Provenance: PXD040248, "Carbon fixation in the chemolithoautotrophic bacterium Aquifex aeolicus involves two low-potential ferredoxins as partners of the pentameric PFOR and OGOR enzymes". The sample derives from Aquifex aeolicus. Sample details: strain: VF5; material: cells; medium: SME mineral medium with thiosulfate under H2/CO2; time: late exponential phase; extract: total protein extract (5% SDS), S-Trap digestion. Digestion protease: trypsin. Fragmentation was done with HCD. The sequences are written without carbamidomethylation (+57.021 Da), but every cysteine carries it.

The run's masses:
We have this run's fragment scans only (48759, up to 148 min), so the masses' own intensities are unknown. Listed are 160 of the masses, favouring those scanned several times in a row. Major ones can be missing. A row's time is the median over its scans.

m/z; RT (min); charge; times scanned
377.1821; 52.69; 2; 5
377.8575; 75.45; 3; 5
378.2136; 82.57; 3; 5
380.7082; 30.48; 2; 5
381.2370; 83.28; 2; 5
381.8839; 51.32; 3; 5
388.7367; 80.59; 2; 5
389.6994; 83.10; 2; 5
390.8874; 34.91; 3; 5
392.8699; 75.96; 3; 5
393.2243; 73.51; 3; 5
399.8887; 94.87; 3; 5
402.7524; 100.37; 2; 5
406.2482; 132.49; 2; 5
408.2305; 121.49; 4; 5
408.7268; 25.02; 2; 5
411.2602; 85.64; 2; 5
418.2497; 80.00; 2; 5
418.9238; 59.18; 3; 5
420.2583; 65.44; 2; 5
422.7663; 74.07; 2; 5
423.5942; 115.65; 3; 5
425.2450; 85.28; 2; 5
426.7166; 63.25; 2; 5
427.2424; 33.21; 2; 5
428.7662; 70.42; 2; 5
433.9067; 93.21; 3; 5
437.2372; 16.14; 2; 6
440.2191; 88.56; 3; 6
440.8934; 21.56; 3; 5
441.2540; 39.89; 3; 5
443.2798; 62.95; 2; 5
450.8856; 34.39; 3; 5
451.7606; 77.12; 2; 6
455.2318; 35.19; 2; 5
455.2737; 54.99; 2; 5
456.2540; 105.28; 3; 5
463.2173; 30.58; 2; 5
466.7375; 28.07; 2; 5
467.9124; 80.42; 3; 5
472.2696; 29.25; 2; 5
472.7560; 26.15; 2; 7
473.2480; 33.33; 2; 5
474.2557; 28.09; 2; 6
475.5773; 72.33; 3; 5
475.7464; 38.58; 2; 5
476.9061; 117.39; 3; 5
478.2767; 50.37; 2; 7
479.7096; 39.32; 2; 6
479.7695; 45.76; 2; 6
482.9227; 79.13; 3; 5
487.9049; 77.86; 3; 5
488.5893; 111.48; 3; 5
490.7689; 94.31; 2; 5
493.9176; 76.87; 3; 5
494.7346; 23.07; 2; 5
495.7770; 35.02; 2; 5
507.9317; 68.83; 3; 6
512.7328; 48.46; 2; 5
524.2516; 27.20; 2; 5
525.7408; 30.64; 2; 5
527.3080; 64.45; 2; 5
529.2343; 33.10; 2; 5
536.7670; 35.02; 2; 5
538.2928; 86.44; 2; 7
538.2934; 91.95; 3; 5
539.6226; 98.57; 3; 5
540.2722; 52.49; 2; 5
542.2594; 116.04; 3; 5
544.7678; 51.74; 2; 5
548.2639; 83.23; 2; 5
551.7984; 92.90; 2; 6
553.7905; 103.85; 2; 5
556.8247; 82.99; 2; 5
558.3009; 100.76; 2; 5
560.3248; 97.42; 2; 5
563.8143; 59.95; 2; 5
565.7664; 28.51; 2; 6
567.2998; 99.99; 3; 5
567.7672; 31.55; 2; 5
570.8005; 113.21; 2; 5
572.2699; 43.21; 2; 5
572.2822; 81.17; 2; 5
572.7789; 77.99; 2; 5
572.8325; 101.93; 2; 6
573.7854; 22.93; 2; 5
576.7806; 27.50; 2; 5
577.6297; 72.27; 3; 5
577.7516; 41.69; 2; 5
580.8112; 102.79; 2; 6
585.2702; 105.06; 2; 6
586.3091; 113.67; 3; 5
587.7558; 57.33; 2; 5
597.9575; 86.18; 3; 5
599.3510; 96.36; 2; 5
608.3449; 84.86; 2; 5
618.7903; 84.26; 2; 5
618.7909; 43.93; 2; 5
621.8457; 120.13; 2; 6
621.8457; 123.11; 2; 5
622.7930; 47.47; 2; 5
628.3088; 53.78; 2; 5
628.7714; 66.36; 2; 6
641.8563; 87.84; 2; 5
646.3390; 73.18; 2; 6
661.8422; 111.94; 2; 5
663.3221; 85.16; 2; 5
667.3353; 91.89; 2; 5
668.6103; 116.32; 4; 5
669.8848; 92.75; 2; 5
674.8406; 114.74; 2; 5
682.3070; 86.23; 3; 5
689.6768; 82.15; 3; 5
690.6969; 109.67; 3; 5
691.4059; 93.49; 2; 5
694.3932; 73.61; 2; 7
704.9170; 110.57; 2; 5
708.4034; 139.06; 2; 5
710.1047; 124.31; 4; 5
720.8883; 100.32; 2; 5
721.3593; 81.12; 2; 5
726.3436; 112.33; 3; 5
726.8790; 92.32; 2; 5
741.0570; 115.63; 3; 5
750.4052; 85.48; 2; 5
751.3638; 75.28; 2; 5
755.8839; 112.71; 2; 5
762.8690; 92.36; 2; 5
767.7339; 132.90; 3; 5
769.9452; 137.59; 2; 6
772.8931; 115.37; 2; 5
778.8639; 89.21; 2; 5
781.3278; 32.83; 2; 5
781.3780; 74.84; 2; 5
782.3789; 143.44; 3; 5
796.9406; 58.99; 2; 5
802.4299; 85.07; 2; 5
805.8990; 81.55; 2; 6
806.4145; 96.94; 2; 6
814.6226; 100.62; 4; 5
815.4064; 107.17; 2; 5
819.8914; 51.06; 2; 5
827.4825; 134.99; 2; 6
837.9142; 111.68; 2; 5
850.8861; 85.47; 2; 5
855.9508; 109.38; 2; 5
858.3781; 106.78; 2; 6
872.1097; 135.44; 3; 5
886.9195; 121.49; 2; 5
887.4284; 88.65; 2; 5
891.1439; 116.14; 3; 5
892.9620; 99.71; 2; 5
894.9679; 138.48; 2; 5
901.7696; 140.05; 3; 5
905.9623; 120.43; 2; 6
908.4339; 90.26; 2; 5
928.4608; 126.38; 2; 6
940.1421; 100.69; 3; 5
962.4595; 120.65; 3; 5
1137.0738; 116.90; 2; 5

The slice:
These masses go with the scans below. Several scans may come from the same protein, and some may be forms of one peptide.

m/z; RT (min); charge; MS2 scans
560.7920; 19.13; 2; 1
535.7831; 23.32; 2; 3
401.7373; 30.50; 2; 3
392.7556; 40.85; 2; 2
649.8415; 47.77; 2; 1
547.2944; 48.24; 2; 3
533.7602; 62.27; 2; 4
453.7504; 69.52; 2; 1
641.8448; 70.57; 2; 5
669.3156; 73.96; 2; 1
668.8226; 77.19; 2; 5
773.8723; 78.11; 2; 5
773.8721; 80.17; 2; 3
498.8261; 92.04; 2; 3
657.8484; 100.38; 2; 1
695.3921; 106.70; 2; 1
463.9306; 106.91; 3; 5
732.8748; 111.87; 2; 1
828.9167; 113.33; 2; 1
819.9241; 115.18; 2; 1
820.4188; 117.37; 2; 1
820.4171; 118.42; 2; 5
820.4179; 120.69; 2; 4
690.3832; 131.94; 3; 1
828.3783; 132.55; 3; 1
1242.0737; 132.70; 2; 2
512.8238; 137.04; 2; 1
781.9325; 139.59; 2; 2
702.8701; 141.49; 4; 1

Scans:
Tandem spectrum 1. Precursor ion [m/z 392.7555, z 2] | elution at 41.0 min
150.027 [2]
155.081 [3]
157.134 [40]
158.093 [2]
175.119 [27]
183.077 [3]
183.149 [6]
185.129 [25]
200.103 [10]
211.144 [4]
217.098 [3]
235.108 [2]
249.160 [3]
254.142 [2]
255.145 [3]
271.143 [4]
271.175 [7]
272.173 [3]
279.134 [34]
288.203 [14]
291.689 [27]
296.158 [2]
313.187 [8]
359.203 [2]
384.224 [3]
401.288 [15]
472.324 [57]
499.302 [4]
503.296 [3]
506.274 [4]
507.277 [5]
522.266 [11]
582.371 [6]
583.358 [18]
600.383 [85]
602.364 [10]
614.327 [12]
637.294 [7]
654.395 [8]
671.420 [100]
Explained peaks: 157.134 = a2, 158.093 = y1-NH3, 175.119 = y1, 185.129 = b2, 200.103 = internal-AQ, 271.175 = y2-NH3, 288.203 = y2, 296.158 = b3-NH3, 313.187 = b3, 384.224 = b4, 401.288 = y3, 472.324 = y4, 583.358 = y5-NH3, 600.383 = y5, 654.395 = y6-NH3, 671.420 = y6
Possible sequences:
1. IAQAIIR: 99%

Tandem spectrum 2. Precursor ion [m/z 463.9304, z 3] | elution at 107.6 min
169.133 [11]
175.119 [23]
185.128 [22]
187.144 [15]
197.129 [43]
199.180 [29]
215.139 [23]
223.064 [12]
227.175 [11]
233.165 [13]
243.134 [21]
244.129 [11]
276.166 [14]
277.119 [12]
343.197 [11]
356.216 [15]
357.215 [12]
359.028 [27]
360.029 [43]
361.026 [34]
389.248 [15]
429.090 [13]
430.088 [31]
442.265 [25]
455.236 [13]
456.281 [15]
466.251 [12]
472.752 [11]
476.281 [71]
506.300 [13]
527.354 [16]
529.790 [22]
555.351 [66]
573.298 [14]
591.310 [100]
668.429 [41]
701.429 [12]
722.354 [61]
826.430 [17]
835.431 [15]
Explained peaks: 175.119 = y1, 187.144 = internal-LT-CO, 197.129 = internal-LT-H2O, 199.180 = internal-IL-CO, 215.139 = internal-LT, 227.175 = internal-IL, 244.129 = b2, 276.166 = y2, 343.197 = b3, 389.248 = y3, 442.265 = b4, 466.251 = y8-NH3++, 476.281 = y4, 527.354 = a5, 555.351 = b5, 573.298 = y5-H2O, 591.310 = y5, 668.429 = b6, 722.354 = y6, 835.431 = y7
Possible sequences:
1. KDVVILMDSLTR: 99%

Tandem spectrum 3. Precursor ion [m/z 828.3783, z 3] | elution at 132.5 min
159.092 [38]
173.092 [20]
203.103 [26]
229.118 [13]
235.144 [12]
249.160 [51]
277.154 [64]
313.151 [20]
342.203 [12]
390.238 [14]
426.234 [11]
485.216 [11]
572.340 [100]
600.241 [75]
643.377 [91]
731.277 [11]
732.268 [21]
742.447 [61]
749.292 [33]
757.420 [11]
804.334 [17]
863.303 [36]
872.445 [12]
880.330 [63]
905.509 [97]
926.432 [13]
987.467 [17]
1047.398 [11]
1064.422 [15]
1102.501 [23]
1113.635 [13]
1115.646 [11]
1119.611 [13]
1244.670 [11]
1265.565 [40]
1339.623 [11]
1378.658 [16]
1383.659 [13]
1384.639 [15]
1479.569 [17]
Explained peaks: 159.092 = imm W, 313.151 = internal-PSQ, 426.234 = internal-PSQI, 485.216 = internal-PSWN, 572.340 = y5, 600.241 = internal-PSWND, 643.377 = y6, 731.277 = b6-H2O, 732.268 = b6-NH3, 742.447 = y7, 749.292 = b6, 863.303 = b7-NH3, 880.330 = b7, 905.509 = y8, 1047.398 = b9-NH3, 1064.422 = b9, 1119.611 = y10, 1479.569 = b12
Possible sequences:
1. MPENNYMPSWNDVYVAPSQIK: 90%

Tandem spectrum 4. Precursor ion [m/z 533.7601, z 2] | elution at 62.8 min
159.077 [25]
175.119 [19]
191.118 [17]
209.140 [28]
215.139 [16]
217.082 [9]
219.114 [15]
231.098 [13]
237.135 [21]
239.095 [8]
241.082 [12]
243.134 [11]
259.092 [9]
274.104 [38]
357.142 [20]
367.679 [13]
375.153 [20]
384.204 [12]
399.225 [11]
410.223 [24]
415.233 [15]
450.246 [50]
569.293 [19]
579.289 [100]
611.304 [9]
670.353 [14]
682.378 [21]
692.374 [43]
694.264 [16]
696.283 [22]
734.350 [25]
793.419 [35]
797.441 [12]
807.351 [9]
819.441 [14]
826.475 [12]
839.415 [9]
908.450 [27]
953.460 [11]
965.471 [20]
Explained peaks: 159.077 = b2, 175.119 = y1, 191.118 = internal-FA-CO, 215.139 = internal-TI, 217.082 = internal-DT, 219.114 = internal-FA, 243.134 = internal-IE, 274.104 = b3, 357.142 = b4-H2O, 375.153 = b4, 450.246 = y4, 579.289 = y5, 692.374 = y6, 793.419 = y7, 908.450 = y8, 965.471 = y9
Possible sequences:
1. TGDTIEGFAR: 99%

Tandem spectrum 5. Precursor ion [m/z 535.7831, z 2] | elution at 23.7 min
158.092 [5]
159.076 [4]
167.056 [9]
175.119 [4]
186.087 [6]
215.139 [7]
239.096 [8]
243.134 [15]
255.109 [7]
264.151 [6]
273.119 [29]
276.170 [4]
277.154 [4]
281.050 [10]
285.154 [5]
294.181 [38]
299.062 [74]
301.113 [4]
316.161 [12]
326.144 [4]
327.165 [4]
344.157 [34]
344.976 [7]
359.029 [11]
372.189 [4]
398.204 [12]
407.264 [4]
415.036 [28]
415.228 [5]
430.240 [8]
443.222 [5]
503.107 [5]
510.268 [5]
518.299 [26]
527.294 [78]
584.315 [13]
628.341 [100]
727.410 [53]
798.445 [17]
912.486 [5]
Explained peaks: 158.092 = y1-NH3, 159.076 = b2, 175.119 = y1, 186.087 = internal-NA, 255.109 = b3-H2O, 264.151 = y5++, 273.119 = b3, 285.154 = internal-NAV, 316.161 = y3-NH3, 326.144 = b4-H2O, 344.157 = b4, 372.189 = internal-SNAV, 415.228 = a5, 430.240 = y4, 443.222 = b5, 510.268 = y5-NH3, 527.294 = y5, 628.341 = y6, 727.410 = y7, 798.445 = y8, 912.486 = y9
Possible sequences:
1. ASNAVTPPTGR: 99%

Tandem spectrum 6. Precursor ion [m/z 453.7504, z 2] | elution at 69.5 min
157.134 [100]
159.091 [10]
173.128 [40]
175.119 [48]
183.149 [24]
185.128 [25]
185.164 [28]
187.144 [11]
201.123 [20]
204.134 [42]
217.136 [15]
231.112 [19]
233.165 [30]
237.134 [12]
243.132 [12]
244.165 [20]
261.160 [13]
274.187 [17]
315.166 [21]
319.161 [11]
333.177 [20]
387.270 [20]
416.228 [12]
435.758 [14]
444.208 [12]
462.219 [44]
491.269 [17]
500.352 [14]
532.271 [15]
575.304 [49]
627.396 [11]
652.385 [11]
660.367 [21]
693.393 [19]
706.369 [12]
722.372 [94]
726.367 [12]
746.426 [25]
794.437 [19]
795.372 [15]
Explained peaks: 157.134 = a2, 185.128 = b2, 204.134 = y2, 233.165 = internal-LF-CO, 243.132 = internal-LE, 261.160 = internal-LF, 315.166 = y3-H2O, 333.177 = y3, 444.208 = y4-H2O, 462.219 = y4, 575.304 = y5, 722.372 = y6
Possible sequences:
1. ALFLEEGK: 99%

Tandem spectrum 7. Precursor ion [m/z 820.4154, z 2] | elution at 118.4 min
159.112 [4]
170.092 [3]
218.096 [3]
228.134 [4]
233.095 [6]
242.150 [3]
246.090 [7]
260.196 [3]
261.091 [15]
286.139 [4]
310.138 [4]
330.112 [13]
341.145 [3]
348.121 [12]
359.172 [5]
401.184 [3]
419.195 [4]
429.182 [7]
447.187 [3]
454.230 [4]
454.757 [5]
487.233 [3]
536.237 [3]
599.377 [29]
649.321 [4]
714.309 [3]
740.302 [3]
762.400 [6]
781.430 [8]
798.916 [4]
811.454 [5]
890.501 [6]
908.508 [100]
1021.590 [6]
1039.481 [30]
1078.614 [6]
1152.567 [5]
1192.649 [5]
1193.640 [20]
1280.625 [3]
Explained peaks: 233.095 = a2, 260.196 = y2, 261.091 = b2, 286.139 = internal-N[+0.9840]GL, 310.138 = internal-PPD, 330.112 = b3-H2O, 348.121 = b3, 419.195 = a4, 429.182 = b4-H2O, 447.187 = b4, 454.757 = y8++, 536.237 = internal-PPDPE, 599.377 = y5, 649.321 = internal-PPDPEI, 714.309 = b7-H2O, 811.454 = y7, 890.501 = y8-H2O, 908.508 = y8, 1021.590 = y9, 1078.614 = y10, 1193.640 = y11
Possible sequences:
1. MESVN[+0.9840]GLPPDPEILK: 99%

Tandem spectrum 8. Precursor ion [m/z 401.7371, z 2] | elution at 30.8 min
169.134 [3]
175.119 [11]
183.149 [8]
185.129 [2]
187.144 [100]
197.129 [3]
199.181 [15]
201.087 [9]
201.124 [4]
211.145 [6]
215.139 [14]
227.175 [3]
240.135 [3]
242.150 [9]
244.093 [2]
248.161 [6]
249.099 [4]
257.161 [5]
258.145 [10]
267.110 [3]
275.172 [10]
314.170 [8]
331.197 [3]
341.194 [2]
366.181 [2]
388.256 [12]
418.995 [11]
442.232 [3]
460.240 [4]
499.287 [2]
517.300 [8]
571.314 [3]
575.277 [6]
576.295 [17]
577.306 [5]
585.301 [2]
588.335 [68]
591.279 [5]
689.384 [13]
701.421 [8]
Explained peaks: 185.129 = internal-LA, 187.144 = a2, 197.129 = b2-H2O, 201.087 = internal-AE, 215.139 = b2, 242.150 = internal-LQ, 257.161 = y2-H2O, 258.145 = y2-NH3, 275.172 = y2, 314.170 = internal-LAE, 388.256 = y3, 442.232 = internal-AELQ, 499.287 = y4-H2O, 517.300 = y4, 571.314 = y5-NH3, 588.335 = y5, 701.421 = y6
Possible sequences:
1. TLAELQK: 99%

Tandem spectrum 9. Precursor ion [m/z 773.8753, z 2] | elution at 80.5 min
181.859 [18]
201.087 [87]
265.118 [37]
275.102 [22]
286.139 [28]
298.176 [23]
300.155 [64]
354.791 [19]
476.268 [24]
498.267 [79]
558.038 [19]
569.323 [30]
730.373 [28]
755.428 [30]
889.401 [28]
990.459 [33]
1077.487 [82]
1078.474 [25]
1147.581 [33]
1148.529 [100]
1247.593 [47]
Explained peaks: 201.087 = b2, 300.155 = b3, 498.267 = y4, 889.401 = y7, 990.459 = y8, 1077.487 = y9, 1148.529 = y10, 1247.593 = y11
Possible sequences:
1. AEVVASTFDEPPER: 99%

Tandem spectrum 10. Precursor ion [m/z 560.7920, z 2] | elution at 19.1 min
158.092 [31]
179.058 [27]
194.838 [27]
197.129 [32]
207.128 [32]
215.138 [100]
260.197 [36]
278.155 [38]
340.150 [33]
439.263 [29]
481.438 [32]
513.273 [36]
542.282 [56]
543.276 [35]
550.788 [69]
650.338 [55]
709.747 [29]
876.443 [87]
Explained peaks: -
Possible sequences: no confident match

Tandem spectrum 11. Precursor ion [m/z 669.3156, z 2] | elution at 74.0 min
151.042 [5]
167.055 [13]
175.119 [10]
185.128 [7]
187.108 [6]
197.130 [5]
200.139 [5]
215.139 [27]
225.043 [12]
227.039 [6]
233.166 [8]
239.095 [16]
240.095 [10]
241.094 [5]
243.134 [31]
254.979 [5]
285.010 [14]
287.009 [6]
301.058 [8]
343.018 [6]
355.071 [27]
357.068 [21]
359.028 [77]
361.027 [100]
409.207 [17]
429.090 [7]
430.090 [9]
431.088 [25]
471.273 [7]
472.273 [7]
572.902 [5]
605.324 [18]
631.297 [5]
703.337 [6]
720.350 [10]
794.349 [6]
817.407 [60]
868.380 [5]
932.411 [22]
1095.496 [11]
Explained peaks: 175.119 = y1, 215.139 = a2, 243.134 = b2, 409.207 = y7++, 605.324 = y5, 720.350 = y6, 817.407 = y7, 1095.496 = y9
Possible sequences:
1. LEYDPN[+0.9840]ELSTR: 99%

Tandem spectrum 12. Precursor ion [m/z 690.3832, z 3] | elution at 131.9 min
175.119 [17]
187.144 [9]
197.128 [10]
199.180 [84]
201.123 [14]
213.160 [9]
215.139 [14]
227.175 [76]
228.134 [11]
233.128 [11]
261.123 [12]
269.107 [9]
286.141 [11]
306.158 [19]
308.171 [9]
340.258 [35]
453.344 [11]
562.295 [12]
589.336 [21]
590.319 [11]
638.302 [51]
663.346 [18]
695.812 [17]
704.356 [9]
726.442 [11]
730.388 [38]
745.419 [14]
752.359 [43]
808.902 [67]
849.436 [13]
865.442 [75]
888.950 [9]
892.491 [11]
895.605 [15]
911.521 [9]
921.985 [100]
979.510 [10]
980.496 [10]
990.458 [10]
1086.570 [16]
Explained peaks: 175.119 = y1, 199.180 = a2, 201.123 = internal-VT, 227.175 = b2, 306.158 = y2, 340.258 = b3, 453.344 = b4, 638.302 = y10++, 695.812 = y11++, 752.359 = y12++, 808.902 = y13++, 865.442 = y14++, 921.985 = y15++, 990.458 = y8
Possible sequences:
1. LIILLIDERPEEVTEMR: 99%

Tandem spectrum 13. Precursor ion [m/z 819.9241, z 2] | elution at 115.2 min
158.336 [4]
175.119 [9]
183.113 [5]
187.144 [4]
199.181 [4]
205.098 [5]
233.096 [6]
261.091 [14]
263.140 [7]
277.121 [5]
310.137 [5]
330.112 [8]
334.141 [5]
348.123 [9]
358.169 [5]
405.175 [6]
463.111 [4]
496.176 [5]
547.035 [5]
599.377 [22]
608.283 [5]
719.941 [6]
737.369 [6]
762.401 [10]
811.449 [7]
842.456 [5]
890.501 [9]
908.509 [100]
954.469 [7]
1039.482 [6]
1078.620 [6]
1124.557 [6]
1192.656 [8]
Compared with scan 7, this peptide measures about 0.98 Da lighter. Shared peaks include that scan's b2, b3, y5, y7, y8 and y10. Moved by the same mass: scan 7's y11 to 1192.656.
Explained peaks: 233.096 = a2, 261.091 = b2, 330.112 = b3-H2O, 348.123 = b3, 358.169 = internal-SVNG, 599.377 = y5, 811.449 = y7, 890.501 = y8-H2O, 908.509 = y8, 1078.620 = y10, 1192.656 = y11
Possible sequences:
1. MESVNGLPPDPEILK: 99%

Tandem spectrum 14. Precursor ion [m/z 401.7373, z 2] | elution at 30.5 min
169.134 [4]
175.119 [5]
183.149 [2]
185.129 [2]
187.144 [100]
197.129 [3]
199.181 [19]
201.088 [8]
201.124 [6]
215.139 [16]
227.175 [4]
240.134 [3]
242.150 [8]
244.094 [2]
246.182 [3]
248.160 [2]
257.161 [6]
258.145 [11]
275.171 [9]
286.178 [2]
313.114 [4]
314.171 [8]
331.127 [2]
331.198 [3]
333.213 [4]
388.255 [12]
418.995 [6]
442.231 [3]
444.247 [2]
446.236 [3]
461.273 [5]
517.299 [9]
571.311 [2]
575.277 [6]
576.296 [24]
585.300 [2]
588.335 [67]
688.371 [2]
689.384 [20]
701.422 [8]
The same precursor as scan 8 and at about the same time. The peaks in common include that scan's b2, y2, y3, y4, y5 and y6.
Explained peaks: 185.129 = internal-LA, 187.144 = a2, 197.129 = b2-H2O, 201.088 = internal-AE, 215.139 = b2, 242.150 = internal-LQ, 257.161 = y2-H2O, 258.145 = y2-NH3, 275.171 = y2, 286.178 = b3, 314.171 = internal-LAE, 388.255 = y3, 442.231 = internal-AELQ, 517.299 = y4, 571.311 = y5-NH3, 588.335 = y5, 701.422 = y6
Possible sequences:
1. TLAELQK: 99%

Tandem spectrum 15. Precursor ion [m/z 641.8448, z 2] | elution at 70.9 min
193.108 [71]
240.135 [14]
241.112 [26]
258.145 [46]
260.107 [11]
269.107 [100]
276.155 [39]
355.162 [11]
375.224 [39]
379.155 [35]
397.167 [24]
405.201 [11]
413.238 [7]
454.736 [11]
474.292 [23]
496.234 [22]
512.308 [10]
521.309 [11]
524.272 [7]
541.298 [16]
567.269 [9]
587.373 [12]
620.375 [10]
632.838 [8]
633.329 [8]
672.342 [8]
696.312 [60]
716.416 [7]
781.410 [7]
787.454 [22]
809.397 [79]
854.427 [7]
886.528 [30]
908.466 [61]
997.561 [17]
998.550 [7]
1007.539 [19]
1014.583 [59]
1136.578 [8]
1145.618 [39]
Explained peaks: 241.112 = a2, 258.145 = y2-H2O, 260.107 = internal-MQ, 269.107 = b2, 276.155 = y2, 375.224 = y3, 379.155 = b3-H2O, 397.167 = b3, 405.201 = b7++, 413.238 = internal-VAEI, 454.736 = b8++, 474.292 = y4, 496.234 = b4, 567.269 = b5, 587.373 = y5, 632.838 = precursor-H2O++, 633.329 = precursor-NH3++, 696.312 = b6, 716.416 = y6, 787.454 = y7, 809.397 = b7, 886.528 = y8, 908.466 = b8, 997.561 = y9-NH3, 1007.539 = b9, 1014.583 = y9, 1136.578 = b10, 1145.618 = y10
Possible sequences:
1. HMQVAEIVVEK: 99%

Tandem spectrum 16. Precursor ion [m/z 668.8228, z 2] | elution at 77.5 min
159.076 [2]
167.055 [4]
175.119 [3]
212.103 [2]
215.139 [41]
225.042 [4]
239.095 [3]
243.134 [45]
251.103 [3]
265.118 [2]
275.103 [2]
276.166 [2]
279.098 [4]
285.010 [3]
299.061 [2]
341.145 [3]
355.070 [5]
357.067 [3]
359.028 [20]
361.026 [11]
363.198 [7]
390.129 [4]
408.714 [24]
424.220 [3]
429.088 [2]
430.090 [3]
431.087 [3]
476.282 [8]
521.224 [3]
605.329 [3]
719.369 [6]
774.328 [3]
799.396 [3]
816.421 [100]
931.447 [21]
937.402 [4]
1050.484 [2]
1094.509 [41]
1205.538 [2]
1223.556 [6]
Relative to scan 11, the neutral mass is about 0.99 Da lighter. The peaks in common include scan 11's b2, y1 and y5. Shifted by that mass, divided by the ion's charge: scan 11's y6 to 719.369, y7 to 816.421, y7++ to 408.714, y9 to 1094.509.
Explained peaks: 175.119 = y1, 212.103 = internal-PN, 215.139 = a2, 243.134 = b2, 251.103 = internal-YD-CO, 276.166 = y2, 279.098 = internal-YD, 341.145 = internal-PNE, 363.198 = y3, 408.714 = y7++, 476.282 = y4, 521.224 = b4, 605.329 = y5, 719.369 = y6, 799.396 = y7-NH3, 816.421 = y7, 931.447 = y8, 1094.509 = y9, 1205.538 = y10-H2O, 1223.556 = y10
Possible sequences:
1. LEYDPNELSTR: 99%

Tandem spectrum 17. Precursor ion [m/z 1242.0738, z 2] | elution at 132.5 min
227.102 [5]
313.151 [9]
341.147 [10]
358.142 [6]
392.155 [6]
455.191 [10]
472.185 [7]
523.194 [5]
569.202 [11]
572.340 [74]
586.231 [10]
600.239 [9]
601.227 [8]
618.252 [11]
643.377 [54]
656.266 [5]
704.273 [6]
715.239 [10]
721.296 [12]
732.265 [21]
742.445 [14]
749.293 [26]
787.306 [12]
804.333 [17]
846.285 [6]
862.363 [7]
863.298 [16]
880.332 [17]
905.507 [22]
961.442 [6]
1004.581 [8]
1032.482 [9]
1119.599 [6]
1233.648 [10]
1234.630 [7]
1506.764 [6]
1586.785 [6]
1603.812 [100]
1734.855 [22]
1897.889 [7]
Same neutral mass as scan 3, at another charge and at about the same time. Shared peaks include scan 3's b6, b7, y5, y6, y7, y8 and y10.
Explained peaks: 227.102 = internal-PE, 313.151 = internal-PSQ, 341.147 = internal-PEN, 358.142 = b3, 392.155 = internal-NNY, 455.191 = internal-PENN, 472.185 = b4, 523.194 = internal-NNYM, 569.202 = b5-NH3, 572.340 = y5, 586.231 = b5, 600.239 = internal-PSWND, 618.252 = internal-PENNY, 643.377 = y6, 721.296 = a6, 732.265 = b6-NH3, 742.445 = y7, 749.293 = b6, 863.298 = b7-NH3, 880.332 = b7, 905.507 = y8, 1004.581 = y9, 1119.599 = y10, 1233.648 = y11, 1506.764 = y13, 1586.785 = y14-NH3, 1603.812 = y14, 1734.855 = y15
Possible sequences:
1. MPENNYMPSWNDVYVAPSQIK: 99%

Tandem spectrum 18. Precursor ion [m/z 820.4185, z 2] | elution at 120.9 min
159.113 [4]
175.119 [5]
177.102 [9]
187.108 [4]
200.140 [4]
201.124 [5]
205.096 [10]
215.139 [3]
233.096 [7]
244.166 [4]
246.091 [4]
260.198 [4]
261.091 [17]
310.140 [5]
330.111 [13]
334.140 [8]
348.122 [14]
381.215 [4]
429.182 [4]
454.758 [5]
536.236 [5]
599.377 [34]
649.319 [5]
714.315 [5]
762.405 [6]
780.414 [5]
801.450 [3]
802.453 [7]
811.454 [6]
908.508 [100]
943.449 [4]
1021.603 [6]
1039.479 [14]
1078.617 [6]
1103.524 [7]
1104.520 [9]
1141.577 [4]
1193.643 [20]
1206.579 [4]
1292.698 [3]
Same precursor as scan 7, but 2 min later. Shared peaks include that scan's y2, y5, y7, y8, y8++, y9, y10 and y11.
Explained peaks: 159.113 = internal-SV-CO, 187.108 = internal-SV, 233.096 = a2, 260.198 = y2, 261.091 = b2, 310.140 = internal-PPD, 330.111 = b3-H2O, 348.122 = b3, 429.182 = b4-H2O, 454.758 = y8++, 536.236 = internal-PPDPE, 599.377 = y5, 649.319 = internal-PPDPEI, 714.315 = b7-H2O, 811.454 = y7, 908.508 = y8, 1021.603 = y9, 1078.617 = y10, 1193.643 = y11
Possible sequences:
1. MESVN[+0.9840]GLPPDPEILK: 99%

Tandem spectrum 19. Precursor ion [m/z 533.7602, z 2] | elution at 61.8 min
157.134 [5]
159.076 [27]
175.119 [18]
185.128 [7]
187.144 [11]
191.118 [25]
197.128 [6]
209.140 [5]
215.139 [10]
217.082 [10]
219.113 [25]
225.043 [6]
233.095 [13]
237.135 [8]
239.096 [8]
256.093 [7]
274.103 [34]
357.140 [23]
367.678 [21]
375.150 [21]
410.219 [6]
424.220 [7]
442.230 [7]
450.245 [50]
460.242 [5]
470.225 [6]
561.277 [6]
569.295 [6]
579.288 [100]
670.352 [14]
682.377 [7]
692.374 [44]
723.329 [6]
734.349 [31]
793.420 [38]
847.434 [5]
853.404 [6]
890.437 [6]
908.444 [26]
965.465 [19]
The same precursor as scan 4. Recurring here: that scan's b4, y1, y4, y5, y6, y7, y8 and y9.
Explained peaks: 159.076 = b2, 175.119 = y1, 187.144 = internal-TI-CO, 191.118 = internal-FA-CO, 197.128 = internal-TI-H2O, 215.139 = internal-TI, 217.082 = internal-DT, 219.113 = internal-FA, 256.093 = b3-H2O, 274.103 = b3, 357.140 = b4-H2O, 375.150 = b4, 450.245 = y4, 470.225 = b5-H2O, 561.277 = y5-H2O, 579.288 = y5, 692.374 = y6, 793.420 = y7, 890.437 = y8-H2O, 908.444 = y8, 965.465 = y9
Possible sequences:
1. TGDTIEGFAR: 99%

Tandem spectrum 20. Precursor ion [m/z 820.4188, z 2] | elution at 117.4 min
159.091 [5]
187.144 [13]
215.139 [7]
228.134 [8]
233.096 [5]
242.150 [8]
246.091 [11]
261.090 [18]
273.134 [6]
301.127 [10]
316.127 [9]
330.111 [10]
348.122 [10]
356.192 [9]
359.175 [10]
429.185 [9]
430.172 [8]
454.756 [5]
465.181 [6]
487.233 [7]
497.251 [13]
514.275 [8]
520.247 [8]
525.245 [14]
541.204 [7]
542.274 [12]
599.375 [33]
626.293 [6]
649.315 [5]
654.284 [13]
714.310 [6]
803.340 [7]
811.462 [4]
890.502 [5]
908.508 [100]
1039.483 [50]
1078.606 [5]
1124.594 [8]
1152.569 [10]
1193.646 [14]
Same precursor as scan 18, but 3 min earlier. Shared peaks include that scan's b2, b3, y5, y7, y8, y8++, y10 and y11.
Explained peaks: 233.096 = a2, 261.090 = b2, 330.111 = b3-H2O, 348.122 = b3, 429.185 = b4-H2O, 454.756 = y8++, 599.375 = y5, 649.315 = internal-PPDPEI, 714.310 = b7-H2O, 811.462 = y7, 890.502 = y8-H2O, 908.508 = y8, 1078.606 = y10, 1193.646 = y11
Possible sequences:
1. MESVN[+0.9840]GLPPDPEILK: 85%

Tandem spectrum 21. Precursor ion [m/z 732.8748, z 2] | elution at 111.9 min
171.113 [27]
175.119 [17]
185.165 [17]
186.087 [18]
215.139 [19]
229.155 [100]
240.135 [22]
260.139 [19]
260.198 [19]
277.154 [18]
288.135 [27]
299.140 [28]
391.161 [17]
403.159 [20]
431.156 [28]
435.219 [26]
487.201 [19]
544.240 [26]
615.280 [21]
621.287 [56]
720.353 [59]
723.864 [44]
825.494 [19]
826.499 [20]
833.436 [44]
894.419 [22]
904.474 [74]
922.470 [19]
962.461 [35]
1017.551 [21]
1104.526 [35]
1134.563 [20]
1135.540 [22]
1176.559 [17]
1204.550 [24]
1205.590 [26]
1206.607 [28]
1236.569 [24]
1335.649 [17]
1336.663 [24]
Explained peaks: 186.087 = b2, 431.156 = b4-NH3, 435.219 = y5, 544.240 = b5-NH3, 615.280 = b6-NH3, 621.287 = y7, 720.353 = y8, 723.864 = precursor-H2O++, 833.436 = y9, 904.474 = y10, 1017.551 = y11, 1336.663 = y14
Possible sequences:
1. QGDFLAIVGESGSGK: 90%

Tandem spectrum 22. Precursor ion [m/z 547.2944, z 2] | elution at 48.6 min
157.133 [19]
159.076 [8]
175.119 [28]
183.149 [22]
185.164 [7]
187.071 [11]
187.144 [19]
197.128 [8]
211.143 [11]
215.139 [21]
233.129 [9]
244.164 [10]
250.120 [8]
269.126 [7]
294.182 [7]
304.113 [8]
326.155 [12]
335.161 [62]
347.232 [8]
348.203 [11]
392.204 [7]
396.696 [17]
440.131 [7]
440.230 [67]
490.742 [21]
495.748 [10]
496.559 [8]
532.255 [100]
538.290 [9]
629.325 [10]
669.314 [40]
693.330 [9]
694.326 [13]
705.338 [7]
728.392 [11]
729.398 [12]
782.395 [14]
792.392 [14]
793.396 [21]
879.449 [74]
Explained peaks: 175.119 = y1, 183.149 = internal-PL-CO, 187.144 = a2, 197.128 = b2-H2O, 211.143 = internal-PL, 215.139 = b2, 294.182 = b3-H2O, 326.155 = y5-H2O++, 335.161 = y5++, 348.203 = internal-PLH, 440.230 = y7++, 532.255 = y4, 538.290 = precursor-H2O++, 669.314 = y5, 705.338 = internal-PLHPME, 782.395 = y6, 879.449 = y7
Possible sequences:
1. LTPLHPMER: 99%

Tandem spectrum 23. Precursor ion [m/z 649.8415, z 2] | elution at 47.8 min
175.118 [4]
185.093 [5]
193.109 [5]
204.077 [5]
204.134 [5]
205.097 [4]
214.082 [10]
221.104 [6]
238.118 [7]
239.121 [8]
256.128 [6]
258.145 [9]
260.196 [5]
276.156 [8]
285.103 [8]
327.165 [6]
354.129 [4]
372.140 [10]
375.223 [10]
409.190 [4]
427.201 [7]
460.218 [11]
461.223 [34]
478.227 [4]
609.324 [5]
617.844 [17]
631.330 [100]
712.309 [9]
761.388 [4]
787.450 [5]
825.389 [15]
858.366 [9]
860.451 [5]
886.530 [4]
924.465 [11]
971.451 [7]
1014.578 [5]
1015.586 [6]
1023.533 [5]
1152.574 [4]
Against scan 15, the neutral mass is about 15.99 Da heavier. Shared peaks include scan 15's y2, y3, y7, y8 and y9. Shifted by that mass: that scan's b2 to 285.103, b6 to 712.309, b7 to 825.389, b8 to 924.465, b9 to 1023.533.
Explained peaks: 221.104 = b2-CH4SO, 258.145 = y2-H2O, 276.156 = y2, 285.103 = b2, 375.223 = y3, 617.844 = precursor-CH4SO++, 712.309 = b6, 787.450 = y7, 825.389 = b7, 886.530 = y8, 924.465 = b8, 1014.578 = y9, 1015.586 = y9 isotope, 1023.533 = b9, 1152.574 = b10
Possible sequences:
1. HM[+15.9949]QVAEIVVEK: 99%

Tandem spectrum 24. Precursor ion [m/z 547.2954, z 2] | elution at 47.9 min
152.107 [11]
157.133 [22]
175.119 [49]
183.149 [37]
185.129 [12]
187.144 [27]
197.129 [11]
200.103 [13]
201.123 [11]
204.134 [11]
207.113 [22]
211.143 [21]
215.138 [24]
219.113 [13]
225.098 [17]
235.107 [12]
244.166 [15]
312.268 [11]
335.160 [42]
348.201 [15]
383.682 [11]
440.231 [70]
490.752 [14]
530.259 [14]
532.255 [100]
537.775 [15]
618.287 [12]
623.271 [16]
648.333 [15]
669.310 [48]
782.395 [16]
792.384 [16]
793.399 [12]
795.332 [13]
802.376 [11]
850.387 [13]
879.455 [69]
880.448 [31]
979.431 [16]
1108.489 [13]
Same precursor as scan 22. Shared peaks include scan 22's b2, y1, y4, y5, y5++, y6, y7 and y7++.
Explained peaks: 175.119 = y1, 183.149 = internal-PL-CO, 187.144 = a2, 197.129 = b2-H2O, 211.143 = internal-PL, 215.138 = b2, 335.160 = y5++, 348.201 = internal-PLH, 440.231 = y7++, 490.752 = y8++, 532.255 = y4, 669.310 = y5, 782.395 = y6, 879.455 = y7
Possible sequences:
1. LTPLHPMER: 99%

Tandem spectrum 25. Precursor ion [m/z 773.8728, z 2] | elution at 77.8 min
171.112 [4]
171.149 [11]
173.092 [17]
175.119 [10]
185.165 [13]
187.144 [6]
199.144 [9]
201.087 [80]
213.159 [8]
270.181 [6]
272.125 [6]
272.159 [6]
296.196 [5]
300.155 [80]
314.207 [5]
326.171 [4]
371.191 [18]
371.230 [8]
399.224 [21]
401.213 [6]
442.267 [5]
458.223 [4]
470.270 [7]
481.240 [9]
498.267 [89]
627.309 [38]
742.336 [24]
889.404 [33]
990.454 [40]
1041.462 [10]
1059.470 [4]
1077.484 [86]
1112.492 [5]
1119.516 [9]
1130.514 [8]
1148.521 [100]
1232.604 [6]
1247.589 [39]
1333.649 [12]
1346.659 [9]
Same precursor as scan 9, but 3 min earlier. Recurring here: scan 9's b2, b3, y4, y7, y8, y9, y10 and y11.
Explained peaks: 171.112 = internal-VA, 171.149 = internal-VV-CO, 173.092 = a2, 175.119 = y1, 199.144 = internal-VV, 201.087 = b2, 270.181 = internal-VVA, 272.159 = a3, 300.155 = b3, 371.230 = a4, 399.224 = b4, 401.213 = y3, 481.240 = y4-NH3, 498.267 = y4, 627.309 = y5, 742.336 = y6, 889.404 = y7, 990.454 = y8, 1059.470 = y9-H2O, 1077.484 = y9, 1130.514 = y10-H2O, 1148.521 = y10, 1247.589 = y11, 1346.659 = y12
Possible sequences:
1. AEVVASTFDEPPER: 99%

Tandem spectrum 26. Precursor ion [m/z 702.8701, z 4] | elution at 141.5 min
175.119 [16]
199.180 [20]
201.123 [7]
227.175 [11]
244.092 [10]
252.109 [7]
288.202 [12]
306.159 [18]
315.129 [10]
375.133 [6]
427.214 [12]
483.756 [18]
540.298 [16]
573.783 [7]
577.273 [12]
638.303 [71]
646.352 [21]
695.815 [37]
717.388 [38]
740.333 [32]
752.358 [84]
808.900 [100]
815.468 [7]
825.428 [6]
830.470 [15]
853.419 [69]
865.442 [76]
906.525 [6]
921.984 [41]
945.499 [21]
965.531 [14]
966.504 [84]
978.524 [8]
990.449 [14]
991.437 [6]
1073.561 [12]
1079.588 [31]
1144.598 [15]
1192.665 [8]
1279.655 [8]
Against scan 12, the neutral mass is about 739.32 Da heavier. Recurring here: scan 12's y2, y8, y10++, y11++, y12++, y13++, y14++ and y15++. Shifted by that mass: that scan's b2 to 966.504 (b8 here), b3 to 1079.588 (b9 here), b4 to 1192.665 (b10 here).
Explained peaks: 175.119 = y1, 199.180 = internal-LI-CO, 201.123 = internal-VT, 227.175 = internal-LI, 252.109 = b2, 306.159 = y2, 427.214 = b7++, 483.756 = b8++, 540.298 = b9++, 573.783 = y9++, 577.273 = b5, 638.303 = y10++, 695.815 = y11++, 740.333 = b6, 752.358 = y12++, 808.900 = y13++, 825.428 = a7, 853.419 = b7, 865.442 = y14++, 921.984 = y15++, 966.504 = b8, 978.524 = y16++, 990.449 = y8, 1079.588 = b9, 1192.665 = b10
Possible sequences:
1. NHPEVYLIILLIDERPEEVTEMR: 99%
Probable second peptide in the scan: VPELDAQLVAQDIATQIER [z=3] - 646.352 = y5, 717.388 = y6, 830.470 = y7, 945.499 = y8, 965.531 = b9, 1073.561 = y9, 1144.598 = y10, 1279.655 = b12

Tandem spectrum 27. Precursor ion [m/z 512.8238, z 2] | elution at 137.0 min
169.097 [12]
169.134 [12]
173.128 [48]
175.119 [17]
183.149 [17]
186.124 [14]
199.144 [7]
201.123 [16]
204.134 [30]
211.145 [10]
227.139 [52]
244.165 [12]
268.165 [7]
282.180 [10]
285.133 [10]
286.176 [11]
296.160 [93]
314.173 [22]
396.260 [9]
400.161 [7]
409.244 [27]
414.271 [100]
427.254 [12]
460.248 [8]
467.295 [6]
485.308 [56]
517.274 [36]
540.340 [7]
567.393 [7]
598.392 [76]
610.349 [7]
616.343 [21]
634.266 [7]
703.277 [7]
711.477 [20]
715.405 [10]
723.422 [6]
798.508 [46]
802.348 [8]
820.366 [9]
Explained peaks: 169.097 = internal-AP, 173.128 = internal-SL-CO, 183.149 = internal-PI-CO, 186.124 = y2-H2O, 199.144 = a2, 201.123 = internal-SL, 204.134 = y2, 211.145 = internal-PI, 227.139 = b2, 268.165 = internal-PIG, 282.180 = internal-IAP, 286.176 = a3, 296.160 = b3-H2O, 314.173 = b3, 396.260 = y4-H2O, 409.244 = b4-H2O, 414.271 = y4, 427.254 = b4, 485.308 = y5, 540.340 = b5, 598.392 = y6, 711.477 = y7, 798.508 = y8
Possible sequences:
1. [+27.9949]-VVSLIAPIGK: 85%

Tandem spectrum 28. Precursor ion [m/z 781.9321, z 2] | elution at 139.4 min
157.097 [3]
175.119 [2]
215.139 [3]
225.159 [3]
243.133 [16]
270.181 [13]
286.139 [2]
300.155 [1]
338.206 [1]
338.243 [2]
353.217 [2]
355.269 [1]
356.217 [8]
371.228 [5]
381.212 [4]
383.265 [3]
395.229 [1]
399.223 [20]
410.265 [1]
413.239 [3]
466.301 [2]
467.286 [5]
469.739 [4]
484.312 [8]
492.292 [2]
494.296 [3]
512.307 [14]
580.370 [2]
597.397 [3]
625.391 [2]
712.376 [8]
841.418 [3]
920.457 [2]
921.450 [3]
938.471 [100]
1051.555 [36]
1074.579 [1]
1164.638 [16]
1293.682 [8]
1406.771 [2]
Explained peaks: 157.097 = b2, 175.119 = y1, 215.139 = internal-LE-CO, 243.133 = internal-LE, 270.181 = b3, 338.206 = internal-LEI-H2O, 356.217 = internal-LEI, 371.228 = a4, 381.212 = b4-H2O, 399.223 = b4, 469.739 = y8++, 484.312 = a5, 492.292 = y4, 494.296 = b5-H2O, 512.307 = b5, 597.397 = a6, 625.391 = b6, 712.376 = y6, 841.418 = y7, 920.457 = y8-H2O, 921.450 = y8-NH3, 938.471 = y8, 1051.555 = y9, 1164.638 = y10, 1293.682 = y11, 1406.771 = y12
Possible sequences:
1. GVLEILPEGYGFLR: 99%

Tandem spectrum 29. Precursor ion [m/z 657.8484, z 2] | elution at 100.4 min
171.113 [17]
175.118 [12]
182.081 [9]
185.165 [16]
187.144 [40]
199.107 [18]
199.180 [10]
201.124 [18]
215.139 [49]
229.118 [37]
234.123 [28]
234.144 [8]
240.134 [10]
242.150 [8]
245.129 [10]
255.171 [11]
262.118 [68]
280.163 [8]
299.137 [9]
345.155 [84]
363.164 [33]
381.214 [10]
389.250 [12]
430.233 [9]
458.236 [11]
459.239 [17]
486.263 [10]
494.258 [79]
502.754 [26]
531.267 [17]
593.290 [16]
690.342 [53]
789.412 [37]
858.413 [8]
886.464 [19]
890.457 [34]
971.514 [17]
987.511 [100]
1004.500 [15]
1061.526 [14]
Explained peaks: 175.118 = y1, 201.124 = a2, 229.118 = b2, 389.250 = y3, 486.263 = y4-H2O, 494.258 = y9++, 690.342 = y6, 789.412 = y7, 890.457 = y8, 987.511 = y9
Possible sequences:
1. IDVPTVGEDTLR: 99%

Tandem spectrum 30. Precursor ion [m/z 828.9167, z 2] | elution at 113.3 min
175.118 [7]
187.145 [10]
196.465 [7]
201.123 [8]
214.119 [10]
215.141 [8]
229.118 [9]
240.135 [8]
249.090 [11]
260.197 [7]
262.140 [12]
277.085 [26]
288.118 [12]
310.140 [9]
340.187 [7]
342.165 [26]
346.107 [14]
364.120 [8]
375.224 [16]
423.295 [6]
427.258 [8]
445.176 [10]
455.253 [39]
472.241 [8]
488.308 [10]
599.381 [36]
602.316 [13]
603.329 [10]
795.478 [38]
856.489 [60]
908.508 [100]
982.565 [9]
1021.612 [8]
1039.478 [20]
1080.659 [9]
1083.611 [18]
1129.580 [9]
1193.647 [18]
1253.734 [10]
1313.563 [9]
Explained peaks: 249.090 = a2, 260.197 = y2, 277.085 = b2, 310.140 = internal-PPD, 340.187 = internal-PEI, 346.107 = b3-H2O, 364.120 = b3, 445.176 = b4-H2O, 599.381 = y5, 908.508 = y8, 1021.612 = y9, 1193.647 = y11
Possible sequences:
1. M[+15.9949]ESVN[+0.9840]GLPPDPEILK with an M+1 precursor: 70%

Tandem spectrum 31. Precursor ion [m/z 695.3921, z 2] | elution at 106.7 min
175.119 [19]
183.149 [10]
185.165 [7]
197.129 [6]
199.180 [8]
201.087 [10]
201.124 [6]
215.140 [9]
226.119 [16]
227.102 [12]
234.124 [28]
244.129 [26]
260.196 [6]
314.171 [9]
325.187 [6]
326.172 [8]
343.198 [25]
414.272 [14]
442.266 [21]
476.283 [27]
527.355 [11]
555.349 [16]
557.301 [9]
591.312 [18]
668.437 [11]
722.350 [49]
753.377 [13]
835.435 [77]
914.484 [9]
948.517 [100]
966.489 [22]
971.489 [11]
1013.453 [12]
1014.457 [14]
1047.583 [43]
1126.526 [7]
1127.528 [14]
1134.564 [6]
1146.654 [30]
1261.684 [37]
The same neutral mass as scan 2, at another charge. Recurring here: scan 2's b4, b5, b6, y1, y4, y5, y6 and y7.
Explained peaks: 175.119 = y1, 197.129 = internal-LT-H2O, 201.124 = internal-SL, 215.140 = internal-LT, 226.119 = b2-H2O, 227.102 = b2-NH3, 244.129 = b2, 314.171 = internal-DVV, 325.187 = b3-H2O, 326.172 = b3-NH3, 343.198 = b3, 414.272 = a4, 442.266 = b4, 476.283 = y4, 527.355 = a5, 555.349 = b5, 591.312 = y5, 668.437 = b6, 722.350 = y6, 835.435 = y7, 948.517 = y8, 1047.583 = y9, 1146.654 = y10, 1261.684 = y11
Possible sequences:
1. KDVVILMDSLTR: 99%

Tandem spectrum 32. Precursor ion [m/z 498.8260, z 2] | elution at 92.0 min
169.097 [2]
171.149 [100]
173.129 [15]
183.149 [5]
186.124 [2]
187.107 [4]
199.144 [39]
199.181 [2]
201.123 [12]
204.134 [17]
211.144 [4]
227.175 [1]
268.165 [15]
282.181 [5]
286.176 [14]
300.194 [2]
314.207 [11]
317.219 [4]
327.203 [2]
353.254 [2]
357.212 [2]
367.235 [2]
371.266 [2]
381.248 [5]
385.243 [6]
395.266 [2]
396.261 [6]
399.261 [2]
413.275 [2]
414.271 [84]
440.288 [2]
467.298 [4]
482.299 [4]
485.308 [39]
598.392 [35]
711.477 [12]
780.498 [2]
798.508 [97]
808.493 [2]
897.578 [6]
Relative to scan 27, the neutral mass is about 28.00 Da lighter. The peaks in common include scan 27's y2, y4, y5, y6, y7 and y8. Shifted by that mass: scan 27's b2 to 199.144, b3 to 286.176, b4 to 399.261.
Explained peaks: 169.097 = internal-AP, 171.149 = a2, 173.129 = internal-SL-CO, 183.149 = internal-PI-CO, 186.124 = y2-H2O, 187.107 = y2-NH3, 199.144 = b2, 199.181 = internal-LI-CO, 201.123 = internal-SL, 204.134 = y2, 211.144 = internal-PI, 227.175 = internal-LI, 268.165 = b3-H2O, 282.181 = internal-IAP, 286.176 = b3, 300.194 = y3-NH3, 314.207 = internal-SLI, 317.219 = y3, 371.266 = a4, 381.248 = b4-H2O, 385.243 = internal-SLIA, 395.266 = internal-LIAP, 396.261 = y4-H2O, 399.261 = b4, 413.275 = internal-VSLI, 414.271 = y4, 440.288 = y9-H2O++, 485.308 = y5, 598.392 = y6, 711.477 = y7, 780.498 = y8-H2O, 798.508 = y8, 897.578 = y9
Possible sequences:
1. VVSLIAPIGK: 99%

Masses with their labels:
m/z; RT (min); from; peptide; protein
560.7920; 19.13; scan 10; unknown; -
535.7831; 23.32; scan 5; ASNAVTPPTGR; rho
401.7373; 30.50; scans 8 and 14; TLAELQK; rho
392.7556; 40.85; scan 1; IAQAIIR; rho
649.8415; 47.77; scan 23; HM[+15.9949]QVAEIVVEK; rho
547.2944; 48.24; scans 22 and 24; LTPLHPMER; rho
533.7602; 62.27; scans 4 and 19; TGDTIEGFAR; rho
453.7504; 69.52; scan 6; ALFLEEGK; LpxI family protein (O67312)
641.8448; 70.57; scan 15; HMQVAEIVVEK; rho
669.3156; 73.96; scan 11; LEYDPN[+0.9840]ELSTR; rho
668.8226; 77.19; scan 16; LEYDPNELSTR; rho
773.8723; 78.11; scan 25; AEVVASTFDEPPER; rho
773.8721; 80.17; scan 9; AEVVASTFDEPPER; rho
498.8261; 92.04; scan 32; VVSLIAPIGK; rho
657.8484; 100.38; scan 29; IDVPTVGEDTLR; LpxI family protein (O67312)
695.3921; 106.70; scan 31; KDVVILMDSLTR; rho
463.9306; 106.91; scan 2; KDVVILMDSLTR; rho
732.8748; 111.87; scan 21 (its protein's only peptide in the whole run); QGDFLAIVGESGSGK; abcT11 (rests on one peptide)
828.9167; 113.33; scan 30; M[+15.9949]ESVN[+0.9840]GLPPDPEILK with an M+1 precursor (uncertain); rho, if the peptide is right
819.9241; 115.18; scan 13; MESVNGLPPDPEILK; rho
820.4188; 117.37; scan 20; MESVN[+0.9840]GLPPDPEILK; rho
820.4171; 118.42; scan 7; MESVN[+0.9840]GLPPDPEILK; rho
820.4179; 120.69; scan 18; MESVN[+0.9840]GLPPDPEILK; rho
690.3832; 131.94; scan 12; LIILLIDERPEEVTEMR; rho
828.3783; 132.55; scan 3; MPENNYMPSWNDVYVAPSQIK; rho
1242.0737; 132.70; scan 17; MPENNYMPSWNDVYVAPSQIK; rho
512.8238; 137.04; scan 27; [+27.9949]-VVSLIAPIGK; rho
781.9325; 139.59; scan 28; GVLEILPEGYGFLR; rho
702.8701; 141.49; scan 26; NHPEVYLIILLIDERPEEVTEMR; rho

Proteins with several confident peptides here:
- Scans 1, 2, 3, 4, 5, 7, 8, 9, 11, 12, 13, 14, 15, 16, 17, 18, 19, 20, 22, 23, 24, 25, 26, 27, 28, 31 and 32: 15 peptides of Transcription termination factor Rho (rho, O67031). These scans cover residues 27-33, 70-104, 110-119, 133-147, 155-163, 166-186, 207-236, 243-267, 276-287 and 291-301 of its 436 residues. Scan 30 may belong here too.
- Scans 6 and 29: 2 peptides of LpxI family protein (aq_1276, O67312). These scans cover residues 251-262 and 271-278 of its 305 residues.